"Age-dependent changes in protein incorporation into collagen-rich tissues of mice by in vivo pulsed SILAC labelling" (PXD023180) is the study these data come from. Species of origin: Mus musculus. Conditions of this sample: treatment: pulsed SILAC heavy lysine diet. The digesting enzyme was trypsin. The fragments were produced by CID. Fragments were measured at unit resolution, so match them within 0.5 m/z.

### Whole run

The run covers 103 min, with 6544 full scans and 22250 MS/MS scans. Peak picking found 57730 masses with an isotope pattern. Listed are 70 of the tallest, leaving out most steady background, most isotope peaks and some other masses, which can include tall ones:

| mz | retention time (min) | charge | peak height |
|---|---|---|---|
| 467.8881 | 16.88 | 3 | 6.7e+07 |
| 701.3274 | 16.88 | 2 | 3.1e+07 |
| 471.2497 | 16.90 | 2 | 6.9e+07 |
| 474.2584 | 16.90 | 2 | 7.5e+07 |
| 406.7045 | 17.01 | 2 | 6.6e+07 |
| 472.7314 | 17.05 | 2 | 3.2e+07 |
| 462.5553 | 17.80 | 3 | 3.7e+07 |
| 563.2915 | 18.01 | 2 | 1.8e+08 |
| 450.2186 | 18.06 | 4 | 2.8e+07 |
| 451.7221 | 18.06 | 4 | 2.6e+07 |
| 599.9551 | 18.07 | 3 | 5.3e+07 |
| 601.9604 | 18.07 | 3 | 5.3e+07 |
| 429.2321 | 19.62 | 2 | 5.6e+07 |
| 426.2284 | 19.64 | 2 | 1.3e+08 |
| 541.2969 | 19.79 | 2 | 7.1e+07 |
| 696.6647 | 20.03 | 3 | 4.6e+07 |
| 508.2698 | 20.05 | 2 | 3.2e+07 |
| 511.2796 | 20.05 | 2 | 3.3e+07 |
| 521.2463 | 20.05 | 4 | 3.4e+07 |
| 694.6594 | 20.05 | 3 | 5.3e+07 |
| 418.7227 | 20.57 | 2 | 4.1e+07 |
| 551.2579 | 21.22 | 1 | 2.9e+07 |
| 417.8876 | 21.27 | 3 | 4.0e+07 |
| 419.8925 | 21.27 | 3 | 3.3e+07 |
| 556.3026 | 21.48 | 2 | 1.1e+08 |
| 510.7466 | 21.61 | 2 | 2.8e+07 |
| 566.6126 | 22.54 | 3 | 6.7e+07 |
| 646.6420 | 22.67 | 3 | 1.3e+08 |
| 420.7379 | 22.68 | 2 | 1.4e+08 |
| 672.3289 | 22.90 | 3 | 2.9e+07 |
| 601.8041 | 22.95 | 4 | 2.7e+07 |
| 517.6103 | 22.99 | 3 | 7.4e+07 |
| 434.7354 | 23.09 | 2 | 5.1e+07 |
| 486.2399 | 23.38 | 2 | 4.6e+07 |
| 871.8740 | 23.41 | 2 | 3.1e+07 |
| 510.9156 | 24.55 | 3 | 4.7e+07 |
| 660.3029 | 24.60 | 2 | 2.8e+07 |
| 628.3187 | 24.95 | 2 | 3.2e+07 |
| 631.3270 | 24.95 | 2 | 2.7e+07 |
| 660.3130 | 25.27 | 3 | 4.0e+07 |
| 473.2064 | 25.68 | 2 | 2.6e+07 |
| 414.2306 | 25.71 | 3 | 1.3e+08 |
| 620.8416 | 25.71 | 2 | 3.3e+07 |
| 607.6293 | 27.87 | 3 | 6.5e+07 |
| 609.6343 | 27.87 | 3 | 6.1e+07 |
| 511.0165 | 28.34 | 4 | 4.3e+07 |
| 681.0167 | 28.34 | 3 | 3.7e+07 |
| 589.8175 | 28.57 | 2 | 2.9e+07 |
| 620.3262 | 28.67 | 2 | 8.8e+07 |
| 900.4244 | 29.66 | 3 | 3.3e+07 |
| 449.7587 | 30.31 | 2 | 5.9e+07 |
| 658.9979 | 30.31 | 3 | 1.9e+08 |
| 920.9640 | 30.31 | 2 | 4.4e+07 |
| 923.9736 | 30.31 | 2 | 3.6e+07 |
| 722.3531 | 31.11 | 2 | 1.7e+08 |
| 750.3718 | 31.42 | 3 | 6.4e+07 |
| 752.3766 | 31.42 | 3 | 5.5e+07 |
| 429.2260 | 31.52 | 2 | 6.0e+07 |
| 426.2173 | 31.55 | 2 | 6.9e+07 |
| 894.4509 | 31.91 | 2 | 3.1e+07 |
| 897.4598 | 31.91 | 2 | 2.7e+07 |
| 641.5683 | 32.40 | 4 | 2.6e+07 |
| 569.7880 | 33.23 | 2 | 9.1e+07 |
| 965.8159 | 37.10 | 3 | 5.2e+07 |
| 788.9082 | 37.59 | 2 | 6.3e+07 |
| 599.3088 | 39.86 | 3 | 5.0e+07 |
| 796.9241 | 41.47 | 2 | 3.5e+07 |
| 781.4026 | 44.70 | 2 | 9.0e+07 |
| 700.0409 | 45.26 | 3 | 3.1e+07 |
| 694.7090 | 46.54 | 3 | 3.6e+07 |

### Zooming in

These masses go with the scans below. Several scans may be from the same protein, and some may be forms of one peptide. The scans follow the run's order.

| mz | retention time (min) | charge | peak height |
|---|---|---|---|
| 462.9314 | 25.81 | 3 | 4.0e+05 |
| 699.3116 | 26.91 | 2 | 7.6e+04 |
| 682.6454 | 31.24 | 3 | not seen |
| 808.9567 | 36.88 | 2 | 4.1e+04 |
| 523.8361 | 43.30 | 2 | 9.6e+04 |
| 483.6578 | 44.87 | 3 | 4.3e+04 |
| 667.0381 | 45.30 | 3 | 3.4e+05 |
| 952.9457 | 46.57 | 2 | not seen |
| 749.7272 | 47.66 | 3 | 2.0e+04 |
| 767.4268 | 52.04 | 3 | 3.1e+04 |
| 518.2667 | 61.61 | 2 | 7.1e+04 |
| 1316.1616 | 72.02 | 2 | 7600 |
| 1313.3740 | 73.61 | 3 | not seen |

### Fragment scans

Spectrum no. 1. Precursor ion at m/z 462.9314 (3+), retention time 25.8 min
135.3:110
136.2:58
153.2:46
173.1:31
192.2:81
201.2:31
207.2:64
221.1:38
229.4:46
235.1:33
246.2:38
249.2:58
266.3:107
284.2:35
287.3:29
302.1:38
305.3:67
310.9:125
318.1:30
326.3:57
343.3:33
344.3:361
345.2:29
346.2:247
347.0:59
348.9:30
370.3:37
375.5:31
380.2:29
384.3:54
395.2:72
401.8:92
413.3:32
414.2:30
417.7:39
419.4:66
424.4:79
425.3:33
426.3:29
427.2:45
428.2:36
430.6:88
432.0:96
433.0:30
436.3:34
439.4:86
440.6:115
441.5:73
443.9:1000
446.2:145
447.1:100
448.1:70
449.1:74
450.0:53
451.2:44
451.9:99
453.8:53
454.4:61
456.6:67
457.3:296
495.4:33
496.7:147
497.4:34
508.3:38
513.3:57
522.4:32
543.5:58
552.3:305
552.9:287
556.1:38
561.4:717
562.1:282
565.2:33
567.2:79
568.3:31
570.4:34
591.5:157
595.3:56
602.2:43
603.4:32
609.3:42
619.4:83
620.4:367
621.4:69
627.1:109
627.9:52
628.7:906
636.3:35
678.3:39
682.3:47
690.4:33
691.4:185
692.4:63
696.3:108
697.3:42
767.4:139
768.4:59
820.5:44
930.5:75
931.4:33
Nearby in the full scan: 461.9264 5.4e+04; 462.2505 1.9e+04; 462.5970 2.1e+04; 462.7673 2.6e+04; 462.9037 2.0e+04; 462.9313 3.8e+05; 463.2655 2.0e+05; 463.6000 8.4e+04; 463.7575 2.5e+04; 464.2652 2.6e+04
First choice: MK[+6.0201]ETAEAYLGK[+6.0201]K[+6.0201]
Chance of being right: 0.99
Close rivals: none in contention
Fragment annotation:
153.2,y1
287.3,y2
344.3,y3
457.3,y4
620.4,y5
310.9,y5^2
691.4,y6
346.2,y6^2
820.5,y7
446.2,y8^2
496.7,y9^2
561.4,y10^2
628.7,y11^2
266.3,b2
395.2,b3
567.2,b5
696.3,b6
767.4,b7
930.5,b8
439.4,y4-H2O
401.8,y7-H2O^2
552.3,y10-H2O^2
619.4,y11-H2O^2
568.3,b5 13C
621.4,y5 13C
692.4,y6 13C
697.3,b6 13C
768.4,b7 13C
931.4,b8 13C

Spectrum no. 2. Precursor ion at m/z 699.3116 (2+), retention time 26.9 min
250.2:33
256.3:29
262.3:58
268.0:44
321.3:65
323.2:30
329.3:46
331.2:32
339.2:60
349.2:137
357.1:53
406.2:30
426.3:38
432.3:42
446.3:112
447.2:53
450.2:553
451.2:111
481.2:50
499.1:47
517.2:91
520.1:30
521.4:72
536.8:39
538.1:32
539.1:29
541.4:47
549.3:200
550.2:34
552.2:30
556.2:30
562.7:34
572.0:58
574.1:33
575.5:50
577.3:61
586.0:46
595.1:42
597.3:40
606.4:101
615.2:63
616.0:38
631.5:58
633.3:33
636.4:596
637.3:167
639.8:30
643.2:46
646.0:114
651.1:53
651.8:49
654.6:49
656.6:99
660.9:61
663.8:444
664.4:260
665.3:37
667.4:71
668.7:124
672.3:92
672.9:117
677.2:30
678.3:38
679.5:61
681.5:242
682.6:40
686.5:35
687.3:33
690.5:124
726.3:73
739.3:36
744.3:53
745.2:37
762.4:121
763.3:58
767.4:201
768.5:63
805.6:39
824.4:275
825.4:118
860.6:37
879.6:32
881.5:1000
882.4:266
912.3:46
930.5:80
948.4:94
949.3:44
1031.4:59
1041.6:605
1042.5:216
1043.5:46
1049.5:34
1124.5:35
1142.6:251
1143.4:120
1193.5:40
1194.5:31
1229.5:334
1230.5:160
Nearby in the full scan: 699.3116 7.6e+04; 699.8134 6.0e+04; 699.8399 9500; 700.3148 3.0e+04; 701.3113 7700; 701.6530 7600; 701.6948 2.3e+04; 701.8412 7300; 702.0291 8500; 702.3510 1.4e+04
First choice: APSTC[+57.0215]GGMSVTSSR
Chance of being right: 0.99
Close rivals: none in contention
Fragment annotation:
262.3,y2
349.2,y3
450.2,y4
549.3,y5
636.4,y6
767.4,y7
824.4,y8
881.5,y9
1041.6,y10
1142.6,y11
1229.5,y12
663.8,y13^2
357.1,b4
517.2,b5
762.4,b8
948.4,b10
1049.5,b11
331.2,y3-H2O
1124.5,y11-H2O
606.4,y12-H2O^2
339.2,b4-H2O
556.2,b6-H2O
744.3,b8-H2O
1031.4,b11-H2O
329.3,a4
690.5,parent-H2O^2
451.2,y4 13C
550.2,y5 13C
637.3,y6 13C
763.3,b8 13C
768.5,y7 13C
825.4,y8 13C
882.4,y9 13C
949.3,b10 13C
1042.5,y10 13C
1143.4,y11 13C
1230.5,y12 13C

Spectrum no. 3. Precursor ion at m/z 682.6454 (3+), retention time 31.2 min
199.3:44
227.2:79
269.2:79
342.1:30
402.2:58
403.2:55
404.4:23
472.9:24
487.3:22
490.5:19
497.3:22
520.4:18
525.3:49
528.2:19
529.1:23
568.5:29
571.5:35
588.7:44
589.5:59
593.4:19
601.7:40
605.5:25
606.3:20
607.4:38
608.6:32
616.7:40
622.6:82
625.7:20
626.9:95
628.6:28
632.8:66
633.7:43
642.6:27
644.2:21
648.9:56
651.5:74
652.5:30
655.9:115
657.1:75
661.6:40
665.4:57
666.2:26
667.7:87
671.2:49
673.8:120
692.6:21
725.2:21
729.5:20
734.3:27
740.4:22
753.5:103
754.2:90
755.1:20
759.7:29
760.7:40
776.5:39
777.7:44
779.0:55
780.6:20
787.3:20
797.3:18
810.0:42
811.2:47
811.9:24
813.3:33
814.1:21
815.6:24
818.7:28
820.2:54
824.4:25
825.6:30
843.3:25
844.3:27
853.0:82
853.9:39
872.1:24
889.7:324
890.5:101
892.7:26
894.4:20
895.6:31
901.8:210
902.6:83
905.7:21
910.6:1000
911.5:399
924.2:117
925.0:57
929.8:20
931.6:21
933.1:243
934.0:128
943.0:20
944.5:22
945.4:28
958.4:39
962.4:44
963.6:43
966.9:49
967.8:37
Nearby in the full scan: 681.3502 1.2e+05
First choice: LLDGENIHSSSQHSSGQSY
Chance of being right: 0.99
Close rivals: none in contention
Fragment annotation:
269.2,y2
853.0,y16^2
910.6,y17^2
227.2,b2
342.1,b3
753.5,b14^2
889.7,b17^2
933.1,b18^2
622.6,b18^3
924.2,b18-H2O^2
901.8,y17-H2O^2 or y17-NH3^2

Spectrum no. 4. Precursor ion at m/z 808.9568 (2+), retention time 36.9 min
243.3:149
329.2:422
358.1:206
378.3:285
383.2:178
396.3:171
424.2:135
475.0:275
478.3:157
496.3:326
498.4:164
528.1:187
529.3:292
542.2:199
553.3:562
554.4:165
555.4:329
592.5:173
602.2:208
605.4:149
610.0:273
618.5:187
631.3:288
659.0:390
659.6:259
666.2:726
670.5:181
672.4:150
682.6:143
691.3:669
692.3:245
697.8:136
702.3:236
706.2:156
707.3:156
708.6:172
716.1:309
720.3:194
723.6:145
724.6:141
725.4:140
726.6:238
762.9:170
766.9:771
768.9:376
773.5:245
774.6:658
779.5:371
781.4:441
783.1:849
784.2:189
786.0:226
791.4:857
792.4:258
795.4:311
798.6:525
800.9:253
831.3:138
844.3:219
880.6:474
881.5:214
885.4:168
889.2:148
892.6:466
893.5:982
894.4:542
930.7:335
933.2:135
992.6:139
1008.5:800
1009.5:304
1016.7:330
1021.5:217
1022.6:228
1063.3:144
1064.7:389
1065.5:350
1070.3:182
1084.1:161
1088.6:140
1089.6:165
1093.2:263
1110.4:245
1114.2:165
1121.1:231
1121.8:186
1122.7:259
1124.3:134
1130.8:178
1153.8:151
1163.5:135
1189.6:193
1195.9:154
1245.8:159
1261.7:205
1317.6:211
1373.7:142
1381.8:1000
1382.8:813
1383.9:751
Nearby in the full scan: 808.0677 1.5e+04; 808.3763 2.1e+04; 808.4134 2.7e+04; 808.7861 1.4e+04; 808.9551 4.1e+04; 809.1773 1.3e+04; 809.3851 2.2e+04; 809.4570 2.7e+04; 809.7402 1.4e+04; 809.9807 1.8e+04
First choice: TK[+6.0201]PYIQVDIGGGQTK[+6.0201]
Chance of being right: 0.99
Close rivals: none in contention
Fragment annotation:
553.3,y6
666.2,y7
781.4,y8
880.6,y9
1008.5,y10
1381.8,y13
691.3,y13^2
1064.7,b9
592.5,b5-NH3
478.3,b4-H2O or y5-H2O
496.3,y5 or b4
1121.8,y11 or b10
554.4,y6 13C
881.5,y9 13C
1009.5,y10 13C
1382.8,y13 13C

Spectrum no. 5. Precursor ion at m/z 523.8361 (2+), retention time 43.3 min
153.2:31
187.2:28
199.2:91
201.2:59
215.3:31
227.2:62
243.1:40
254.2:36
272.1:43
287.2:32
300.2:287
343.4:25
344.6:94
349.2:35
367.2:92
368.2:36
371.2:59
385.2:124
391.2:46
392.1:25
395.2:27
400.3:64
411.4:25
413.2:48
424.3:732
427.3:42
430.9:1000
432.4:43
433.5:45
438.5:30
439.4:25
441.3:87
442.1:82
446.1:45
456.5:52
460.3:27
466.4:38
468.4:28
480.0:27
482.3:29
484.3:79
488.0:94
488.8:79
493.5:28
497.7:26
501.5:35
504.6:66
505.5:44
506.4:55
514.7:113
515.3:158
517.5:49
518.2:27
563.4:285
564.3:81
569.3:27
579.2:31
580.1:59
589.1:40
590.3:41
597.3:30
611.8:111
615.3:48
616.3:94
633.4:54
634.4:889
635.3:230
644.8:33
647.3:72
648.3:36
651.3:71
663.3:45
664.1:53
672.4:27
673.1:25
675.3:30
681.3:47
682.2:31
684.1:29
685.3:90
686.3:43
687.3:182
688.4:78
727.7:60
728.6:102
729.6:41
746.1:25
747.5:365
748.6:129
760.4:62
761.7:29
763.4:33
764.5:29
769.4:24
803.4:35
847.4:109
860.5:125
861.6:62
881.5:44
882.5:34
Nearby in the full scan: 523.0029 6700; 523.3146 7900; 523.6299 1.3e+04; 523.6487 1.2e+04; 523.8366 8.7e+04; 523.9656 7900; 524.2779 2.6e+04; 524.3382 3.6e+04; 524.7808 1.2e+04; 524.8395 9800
First choice: ADLIAYLK[+6.0201]K[+6.0201]
Chance of being right: 0.99
Close rivals: none in contention
Fragment annotation:
287.2,y2
400.3,y3
563.4,y4
634.4,y5
747.5,y6
860.5,y7
430.9,y7^2
300.2,b3
413.2,b4
484.3,b5
647.3,b6
760.4,b7
395.2,b4-H2O
272.1,a3
385.2,a4
514.7,parent-H2O^2
564.3,y4 13C
635.3,y5 13C
648.3,b6 13C
748.6,y6 13C
861.6,y7 13C

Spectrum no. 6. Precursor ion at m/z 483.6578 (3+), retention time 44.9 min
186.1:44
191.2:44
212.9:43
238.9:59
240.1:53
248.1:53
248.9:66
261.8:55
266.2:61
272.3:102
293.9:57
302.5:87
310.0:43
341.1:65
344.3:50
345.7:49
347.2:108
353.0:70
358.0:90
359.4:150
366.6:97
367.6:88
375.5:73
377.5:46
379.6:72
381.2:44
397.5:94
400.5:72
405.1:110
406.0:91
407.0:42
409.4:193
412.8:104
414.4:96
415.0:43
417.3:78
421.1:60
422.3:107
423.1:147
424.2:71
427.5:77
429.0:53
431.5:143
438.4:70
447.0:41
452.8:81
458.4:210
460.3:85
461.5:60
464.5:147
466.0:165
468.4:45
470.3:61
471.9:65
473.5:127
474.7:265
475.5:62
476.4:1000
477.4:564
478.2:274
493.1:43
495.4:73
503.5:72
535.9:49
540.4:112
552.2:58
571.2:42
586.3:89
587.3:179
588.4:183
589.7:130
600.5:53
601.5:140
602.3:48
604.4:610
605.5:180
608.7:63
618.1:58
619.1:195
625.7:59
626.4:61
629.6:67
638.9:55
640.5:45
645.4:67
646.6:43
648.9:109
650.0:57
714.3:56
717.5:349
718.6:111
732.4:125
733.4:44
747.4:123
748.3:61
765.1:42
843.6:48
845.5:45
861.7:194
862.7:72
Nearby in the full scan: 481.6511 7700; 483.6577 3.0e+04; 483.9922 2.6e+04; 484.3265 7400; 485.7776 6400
First choice: IK[+6.0201]VIQGSLQPIIK[+6.0201]
Chance of being right: 0.99
Close rivals: none in contention
Fragment annotation:
266.2,y2
476.4,y4
604.4,y5
717.5,y6
359.4,y6^2
861.7,y8
431.5,y8^2
601.5,y11^2
347.2,b3
460.3,b4
588.4,b5
645.4,b6
732.4,b7
366.6,b7^2
845.5,b8
648.9,b12^2
587.3,y5-NH3
414.4,b8-H2O^2
605.5,y5 13C
718.6,y6 13C
733.4,b7 13C
862.7,y8 13C

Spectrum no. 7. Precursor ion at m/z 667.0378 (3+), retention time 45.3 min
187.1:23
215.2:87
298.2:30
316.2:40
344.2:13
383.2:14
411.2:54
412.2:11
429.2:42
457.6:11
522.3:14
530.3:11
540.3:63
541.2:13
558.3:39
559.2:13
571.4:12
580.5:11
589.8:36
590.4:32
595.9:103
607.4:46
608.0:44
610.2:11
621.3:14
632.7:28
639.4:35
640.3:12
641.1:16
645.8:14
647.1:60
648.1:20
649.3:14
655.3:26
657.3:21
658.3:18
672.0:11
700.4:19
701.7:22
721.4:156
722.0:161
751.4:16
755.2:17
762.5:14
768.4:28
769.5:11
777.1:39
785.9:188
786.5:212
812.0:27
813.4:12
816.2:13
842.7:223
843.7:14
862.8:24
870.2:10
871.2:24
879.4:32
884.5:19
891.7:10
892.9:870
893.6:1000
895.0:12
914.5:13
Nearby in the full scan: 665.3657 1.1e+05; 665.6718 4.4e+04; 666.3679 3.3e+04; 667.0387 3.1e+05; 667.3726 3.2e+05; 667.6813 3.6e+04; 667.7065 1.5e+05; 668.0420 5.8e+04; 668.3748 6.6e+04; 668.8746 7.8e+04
First choice: TITLEVEPSDTIENVK[+6.0201]AK[+6.0201]
Chance of being right: 0.99
Close rivals: none in contention
Fragment annotation:
607.4,y11^2
721.4,y13^2
785.9,y14^2
842.7,y15^2
892.9,y16^2
595.9,y16^3
215.2,b2
316.2,b3
429.2,b4
558.3,b5
657.3,b6
786.5,b7
777.1,y14-H2O^2
298.2,b3-H2O
540.3,b5-H2O
639.4,b6-H2O
768.4,b7-H2O
879.4,b16-H2O^2
187.1,a2
541.2,b5-H2O 13C
559.2,b5 13C
640.3,b6-H2O 13C
769.5,b7-H2O 13C

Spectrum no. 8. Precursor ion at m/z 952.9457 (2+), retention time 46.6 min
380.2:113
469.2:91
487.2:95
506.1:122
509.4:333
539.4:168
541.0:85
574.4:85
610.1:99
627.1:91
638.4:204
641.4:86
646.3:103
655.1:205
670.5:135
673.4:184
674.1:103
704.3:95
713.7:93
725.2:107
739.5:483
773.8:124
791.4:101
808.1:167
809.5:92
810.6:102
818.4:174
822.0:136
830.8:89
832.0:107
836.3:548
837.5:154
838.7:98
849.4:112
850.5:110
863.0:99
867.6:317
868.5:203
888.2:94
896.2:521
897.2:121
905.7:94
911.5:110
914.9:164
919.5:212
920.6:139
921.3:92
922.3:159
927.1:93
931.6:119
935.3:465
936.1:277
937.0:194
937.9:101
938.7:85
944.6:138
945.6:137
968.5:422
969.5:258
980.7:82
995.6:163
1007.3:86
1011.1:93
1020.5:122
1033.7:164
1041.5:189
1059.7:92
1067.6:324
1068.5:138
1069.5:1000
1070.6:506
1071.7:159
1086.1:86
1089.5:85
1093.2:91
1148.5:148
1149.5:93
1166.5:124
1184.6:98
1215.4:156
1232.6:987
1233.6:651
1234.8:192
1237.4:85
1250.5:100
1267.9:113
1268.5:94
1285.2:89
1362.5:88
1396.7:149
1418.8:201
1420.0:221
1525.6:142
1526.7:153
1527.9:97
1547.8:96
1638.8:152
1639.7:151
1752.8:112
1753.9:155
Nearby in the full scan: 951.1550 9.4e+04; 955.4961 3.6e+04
First choice: EVEEWYTTQTEELNK[+6.0201]
Chance of being right: 0.99
Close rivals: none in contention
Fragment annotation:
380.2,y3
509.4,y4
638.4,y5
739.5,y6
867.6,y7
968.5,y8
1069.5,y9
1232.6,y10
1418.8,y11
1547.8,y12
487.2,b4
673.4,b5
836.3,b6
1166.5,b9
1396.7,b11
1525.6,b12
1638.8,b13
1752.8,b14
469.2,b4-H2O
818.4,b6-H2O
919.5,b7-H2O
1020.5,b8-H2O
1148.5,b9-H2O
837.5,b6 13C
868.5,y7 13C
920.6,b7-H2O 13C
969.5,y8 13C
1070.6,y9 13C
1233.6,y10 13C
1420.0,y11 13C
1526.7,b12 13C
1639.7,b13 13C

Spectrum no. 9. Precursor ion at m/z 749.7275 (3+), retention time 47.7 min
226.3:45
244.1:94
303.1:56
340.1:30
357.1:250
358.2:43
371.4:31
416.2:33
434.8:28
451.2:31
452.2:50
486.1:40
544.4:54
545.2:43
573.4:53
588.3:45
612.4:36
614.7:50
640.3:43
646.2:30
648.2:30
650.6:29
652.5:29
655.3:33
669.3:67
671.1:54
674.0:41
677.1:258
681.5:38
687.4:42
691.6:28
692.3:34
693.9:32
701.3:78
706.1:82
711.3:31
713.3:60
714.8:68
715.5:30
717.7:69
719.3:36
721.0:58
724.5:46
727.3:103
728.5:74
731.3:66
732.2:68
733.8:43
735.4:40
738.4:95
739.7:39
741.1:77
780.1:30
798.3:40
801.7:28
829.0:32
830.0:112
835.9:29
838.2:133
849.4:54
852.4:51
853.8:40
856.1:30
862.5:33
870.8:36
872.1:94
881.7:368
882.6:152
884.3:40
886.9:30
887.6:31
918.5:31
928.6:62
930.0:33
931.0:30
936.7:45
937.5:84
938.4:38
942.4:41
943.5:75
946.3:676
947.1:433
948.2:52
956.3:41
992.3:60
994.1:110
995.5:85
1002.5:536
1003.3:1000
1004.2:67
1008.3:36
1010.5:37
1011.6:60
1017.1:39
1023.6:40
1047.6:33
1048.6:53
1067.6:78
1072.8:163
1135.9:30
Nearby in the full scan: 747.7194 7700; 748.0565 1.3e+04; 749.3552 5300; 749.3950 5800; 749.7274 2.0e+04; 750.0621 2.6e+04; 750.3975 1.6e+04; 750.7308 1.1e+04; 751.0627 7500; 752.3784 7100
First choice: NELESYAYSLK[+6.0201]NQIGDK[+6.0201]EK[+6.0201]
Chance of being right: 0.99
Close rivals: none in contention
Fragment annotation:
416.2,y3
588.3,y5
943.5,y8
838.2,y14^2
881.7,y15^2
946.3,y16^2
1002.5,y17^2
244.1,b2
357.1,b3
937.5,y16-NH3^2 or y16-H2O^2
358.2,b3 13C

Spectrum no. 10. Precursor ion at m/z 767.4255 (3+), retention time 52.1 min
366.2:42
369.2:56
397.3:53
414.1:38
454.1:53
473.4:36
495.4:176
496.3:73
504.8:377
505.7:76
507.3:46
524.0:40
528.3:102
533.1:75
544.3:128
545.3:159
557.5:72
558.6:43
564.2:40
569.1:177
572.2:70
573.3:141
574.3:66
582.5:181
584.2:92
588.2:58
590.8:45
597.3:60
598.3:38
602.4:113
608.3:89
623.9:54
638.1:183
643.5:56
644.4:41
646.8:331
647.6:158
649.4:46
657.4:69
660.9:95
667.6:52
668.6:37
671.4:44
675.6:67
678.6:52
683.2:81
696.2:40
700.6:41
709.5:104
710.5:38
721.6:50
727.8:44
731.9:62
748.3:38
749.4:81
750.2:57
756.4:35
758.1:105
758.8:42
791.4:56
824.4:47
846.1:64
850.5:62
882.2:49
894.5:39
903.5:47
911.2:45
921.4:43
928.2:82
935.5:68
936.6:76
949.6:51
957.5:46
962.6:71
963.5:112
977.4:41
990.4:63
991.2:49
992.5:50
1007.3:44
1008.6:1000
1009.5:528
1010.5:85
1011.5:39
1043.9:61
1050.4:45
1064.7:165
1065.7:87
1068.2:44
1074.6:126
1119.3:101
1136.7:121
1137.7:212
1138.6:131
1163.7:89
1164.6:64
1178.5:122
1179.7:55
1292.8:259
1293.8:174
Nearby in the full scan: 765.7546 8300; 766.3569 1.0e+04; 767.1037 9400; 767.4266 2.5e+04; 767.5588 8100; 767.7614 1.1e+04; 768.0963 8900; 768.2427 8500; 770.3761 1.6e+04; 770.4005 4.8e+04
First choice: TLTGK[+6.0201]TITLEVEPSDTIENVK[+6.0201]
Chance of being right: 0.99
Close rivals: none in contention
Fragment annotation:
366.2,y3
495.4,y4
709.5,y6
1008.6,y9
504.8,y9^2
1137.7,y10
507.3,b5
721.6,b7
1064.7,b10
1163.7,b11
582.5,b11^2
1292.8,b12
646.8,b12^2
903.5,b17^2
1074.6,b20^2
638.1,b12-H2O^2
608.3,y5 or b6
496.3,y4 13C
710.5,y6 13C
1009.5,y9 13C
1065.7,b10 13C
1138.6,y10 13C
1164.6,b11 13C
1293.8,b12 13C

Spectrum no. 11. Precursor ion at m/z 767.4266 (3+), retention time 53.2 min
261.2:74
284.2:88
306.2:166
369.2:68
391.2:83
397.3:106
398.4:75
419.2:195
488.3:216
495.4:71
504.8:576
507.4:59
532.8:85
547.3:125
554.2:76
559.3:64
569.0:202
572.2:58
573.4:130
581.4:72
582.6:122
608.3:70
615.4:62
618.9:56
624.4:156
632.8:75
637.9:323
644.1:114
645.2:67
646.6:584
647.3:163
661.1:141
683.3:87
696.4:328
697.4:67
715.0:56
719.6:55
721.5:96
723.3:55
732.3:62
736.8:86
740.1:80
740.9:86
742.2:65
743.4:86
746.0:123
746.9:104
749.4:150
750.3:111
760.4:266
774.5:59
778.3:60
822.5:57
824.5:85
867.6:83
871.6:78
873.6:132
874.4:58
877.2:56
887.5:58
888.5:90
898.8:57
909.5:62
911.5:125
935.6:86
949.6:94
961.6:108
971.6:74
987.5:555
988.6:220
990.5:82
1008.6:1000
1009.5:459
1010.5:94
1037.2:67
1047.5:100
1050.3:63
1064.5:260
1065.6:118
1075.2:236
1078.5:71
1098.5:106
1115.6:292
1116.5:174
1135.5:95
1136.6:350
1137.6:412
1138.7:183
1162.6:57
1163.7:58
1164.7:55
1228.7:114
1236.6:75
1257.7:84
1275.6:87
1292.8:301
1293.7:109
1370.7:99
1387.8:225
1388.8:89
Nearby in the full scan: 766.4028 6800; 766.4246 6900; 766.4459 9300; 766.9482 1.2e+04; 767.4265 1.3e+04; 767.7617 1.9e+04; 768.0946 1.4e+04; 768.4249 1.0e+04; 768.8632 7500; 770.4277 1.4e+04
Same precursor as scan 10. Recurring here: scan 10's b11, b11^2, b12, b12^2, y4, y9, y9^2 and y10.
First choice: TLTGK[+6.0201]TITLEVEPSDTIENVK[+6.0201]
Chance of being right: 0.99
Close rivals: none in contention
Fragment annotation:
495.4,y4
824.5,y7
911.5,y8
1008.6,y9
504.8,y9^2
1137.6,y10
1236.6,y11
618.9,y11^2
683.3,y12^2
740.1,y13^2
696.4,y19^3
507.4,b5
721.5,b7
822.5,b8
935.6,b9
1064.5,b10
532.8,b10^2
1163.7,b11
582.6,b11^2
1292.8,b12
646.6,b12^2
990.5,y9-H2O
573.4,b11-H2O^2
1009.5,y9 13C
1065.6,b10 13C
1138.7,y10 13C
1293.7,b12 13C

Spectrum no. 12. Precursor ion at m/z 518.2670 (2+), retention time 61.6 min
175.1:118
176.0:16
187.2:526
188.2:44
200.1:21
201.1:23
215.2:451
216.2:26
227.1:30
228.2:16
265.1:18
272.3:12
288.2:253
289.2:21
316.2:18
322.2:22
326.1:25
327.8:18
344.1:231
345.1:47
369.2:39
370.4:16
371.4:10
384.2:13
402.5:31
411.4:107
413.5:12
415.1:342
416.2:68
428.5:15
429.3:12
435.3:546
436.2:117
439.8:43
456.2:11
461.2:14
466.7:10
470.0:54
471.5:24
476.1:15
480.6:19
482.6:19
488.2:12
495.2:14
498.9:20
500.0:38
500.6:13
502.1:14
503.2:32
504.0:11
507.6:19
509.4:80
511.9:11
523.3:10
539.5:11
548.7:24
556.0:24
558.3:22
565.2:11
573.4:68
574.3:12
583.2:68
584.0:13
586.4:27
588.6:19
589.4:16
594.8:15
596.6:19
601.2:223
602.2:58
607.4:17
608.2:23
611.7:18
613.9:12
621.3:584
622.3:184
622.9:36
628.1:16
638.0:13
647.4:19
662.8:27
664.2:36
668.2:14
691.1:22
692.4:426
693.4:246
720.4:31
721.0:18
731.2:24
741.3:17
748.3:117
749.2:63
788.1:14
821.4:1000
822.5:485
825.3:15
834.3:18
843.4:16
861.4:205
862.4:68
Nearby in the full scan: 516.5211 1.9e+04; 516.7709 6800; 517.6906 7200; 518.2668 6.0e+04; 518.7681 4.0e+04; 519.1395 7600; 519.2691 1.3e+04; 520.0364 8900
First choice: DVEAWFLR
Chance of being right: 0.99
Close rivals: none in contention
Fragment annotation:
175.1,y1
288.2,y2
435.3,y3
621.3,y4
692.4,y5
821.4,y6
411.4,y6^2
215.2,b2
344.1,b3
415.1,b4
601.2,b5
748.3,b6
861.4,b7
326.1,b3-H2O
583.2,b5-H2O
187.2,a2
509.4,parent-H2O^2
416.2,b4 13C
436.2,y3 13C
584.0,b5-H2O 13C
602.2,b5 13C
622.3,y4 13C
693.4,y5 13C
749.2,b6 13C
822.5,y6 13C
862.4,b7 13C

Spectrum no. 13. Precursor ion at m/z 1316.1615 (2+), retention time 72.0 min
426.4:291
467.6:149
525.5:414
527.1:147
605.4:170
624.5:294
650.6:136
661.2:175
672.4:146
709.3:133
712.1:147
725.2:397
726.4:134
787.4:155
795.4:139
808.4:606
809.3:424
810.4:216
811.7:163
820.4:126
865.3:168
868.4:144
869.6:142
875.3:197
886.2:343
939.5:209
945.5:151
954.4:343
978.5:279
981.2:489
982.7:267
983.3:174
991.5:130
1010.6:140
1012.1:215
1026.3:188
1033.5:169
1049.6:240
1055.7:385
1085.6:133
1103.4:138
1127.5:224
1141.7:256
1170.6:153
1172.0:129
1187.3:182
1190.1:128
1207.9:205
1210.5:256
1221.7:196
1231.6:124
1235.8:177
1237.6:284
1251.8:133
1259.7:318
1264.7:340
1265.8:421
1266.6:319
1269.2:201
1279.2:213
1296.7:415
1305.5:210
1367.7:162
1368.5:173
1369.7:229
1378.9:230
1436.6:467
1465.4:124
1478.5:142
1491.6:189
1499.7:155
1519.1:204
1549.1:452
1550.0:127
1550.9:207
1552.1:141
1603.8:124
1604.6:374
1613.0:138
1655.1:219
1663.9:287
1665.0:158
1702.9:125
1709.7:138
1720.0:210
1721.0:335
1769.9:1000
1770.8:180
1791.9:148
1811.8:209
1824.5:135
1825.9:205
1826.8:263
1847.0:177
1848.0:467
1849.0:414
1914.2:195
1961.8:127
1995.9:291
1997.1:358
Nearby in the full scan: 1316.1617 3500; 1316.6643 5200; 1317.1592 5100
First choice: FDGFGGGFGAGLGGGLGGGIGDGLLVGSEK[+6.0201]
Chance of being right: 0.45
Close rivals: none in contention
Fragment annotation:
426.4,y4
525.5,y5
808.4,y8
1207.9,y13
1264.7,y14
1549.1,y18
1847.0,y22
1026.3,y24^2
1367.7,b16
1055.7,a12
1368.5,b16 13C
1550.0,y18 13C

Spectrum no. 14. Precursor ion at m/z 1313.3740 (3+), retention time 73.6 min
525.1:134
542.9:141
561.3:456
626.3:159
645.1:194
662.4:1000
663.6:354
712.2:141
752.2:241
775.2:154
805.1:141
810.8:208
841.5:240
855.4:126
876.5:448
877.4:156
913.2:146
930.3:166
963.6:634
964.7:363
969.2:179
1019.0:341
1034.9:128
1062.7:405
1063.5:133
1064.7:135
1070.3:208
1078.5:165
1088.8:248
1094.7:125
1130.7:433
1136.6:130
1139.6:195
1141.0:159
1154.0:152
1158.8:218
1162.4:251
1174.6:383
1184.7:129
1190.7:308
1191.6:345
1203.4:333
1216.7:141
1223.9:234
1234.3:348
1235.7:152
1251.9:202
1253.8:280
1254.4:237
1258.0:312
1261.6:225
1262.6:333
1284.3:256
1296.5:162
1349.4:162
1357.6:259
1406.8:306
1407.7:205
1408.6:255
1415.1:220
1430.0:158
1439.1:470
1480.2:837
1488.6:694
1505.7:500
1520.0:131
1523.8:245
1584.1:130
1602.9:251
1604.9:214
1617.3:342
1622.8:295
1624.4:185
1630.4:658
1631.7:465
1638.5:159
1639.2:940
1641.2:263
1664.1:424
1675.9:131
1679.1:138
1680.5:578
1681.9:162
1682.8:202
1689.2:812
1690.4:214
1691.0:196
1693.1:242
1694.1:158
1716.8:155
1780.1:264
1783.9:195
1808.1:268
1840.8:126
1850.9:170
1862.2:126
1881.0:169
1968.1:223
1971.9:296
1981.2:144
First choice: NEPVDRPPVLLIANSQNILATYLSGAQVSTITPTSTR picked at isotope +1
Chance of being right: 0.30
Close rivals: NEPVDRPPVLLIANSQNILATYLSGAQ[+0.9840]VSTITPTSTR (0.25); NEPVDRPPVLLIANSQN[+0.9840]ILATYLSGAQVSTITPTSTR (0.10); N[+0.9840]EPVDRPPVLLIANSQNILATYLSGAQVSTITPTSTR (0.05)
Fragment annotation, taking the likeliest candidate:
561.3,y5
662.4,y6
876.5,y8
963.6,y9
1062.7,y10
1190.7,y11
1261.6,y12
1681.9,y16
841.5,y16^2
1262.6,y24^2
1638.5,b31^2
1689.2,b32^2
1088.8,y21-H2O^2
663.6,y6 13C
877.4,y8 13C
964.7,y9 13C
1063.5,y10 13C

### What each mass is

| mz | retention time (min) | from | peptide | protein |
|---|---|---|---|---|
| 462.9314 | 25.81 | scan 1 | MK[+6.0201]ETAEAYLGK[+6.0201]K[+6.0201] | Hspa5 |
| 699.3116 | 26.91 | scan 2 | APSTC[+57.0215]GGMSVTSSR | Krt16 (or a close relative) |
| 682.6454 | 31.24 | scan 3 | LLDGENIHSSSQHSSGQSY | Krt16 (or a close relative) |
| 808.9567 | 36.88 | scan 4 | TK[+6.0201]PYIQVDIGGGQTK[+6.0201] | Hspa5 |
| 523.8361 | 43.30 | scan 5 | ADLIAYLK[+6.0201]K[+6.0201] | Cycs |
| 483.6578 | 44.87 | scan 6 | IK[+6.0201]VIQGSLQPIIK[+6.0201] | Postn |
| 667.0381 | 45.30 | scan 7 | TITLEVEPSDTIENVK[+6.0201]AK[+6.0201] | Rps27a (or a close relative) |
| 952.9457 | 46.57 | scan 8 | EVEEWYTTQTEELNK[+6.0201] | Krt33a (or a close relative) |
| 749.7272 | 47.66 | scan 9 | NELESYAYSLK[+6.0201]NQIGDK[+6.0201]EK[+6.0201] | Hspa5 |
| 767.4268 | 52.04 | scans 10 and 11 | TLTGK[+6.0201]TITLEVEPSDTIENVK[+6.0201] | Rps27a (or a close relative) |
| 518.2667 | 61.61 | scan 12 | DVEAWFLR | Krt16 (or a close relative) |
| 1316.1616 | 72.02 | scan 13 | FDGFGGGFGAGLGGGLGGGIGDGLLVGSEK[+6.0201] (only a guess) | Krt16 (or a close relative), if the peptide is right |
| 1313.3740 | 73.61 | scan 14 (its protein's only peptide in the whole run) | NEPVDRPPVLLIANSQNILATYLSGAQVSTITPTSTR picked at isotope +1 (only a guess) | Lrp1, if the peptide is right (rests on one peptide) |

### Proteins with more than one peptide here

- Scans 1, 4 and 9: 3 peptides of Endoplasmic reticulum chaperone BiP (Hspa5, P20029). These scans cover residues 125-139, 154-165 and 564-582 of its 655 residues.
- Scans 2, 3 and 12: 3 peptides of Keratin, type I cytoskeletal 16 (Krt16, Q9Z2K1). These scans cover residues 38-51, 299-306 and 416-434 of its 469 residues. Scan 13 may belong here too.
- Scans 7, 10 and 11: 2 peptides of Ubiquitin-ribosomal protein eS31 fusion protein (Rps27a, P62983). These scans cover residues 7-29 of its 156 residues. Each could also come from a close relative.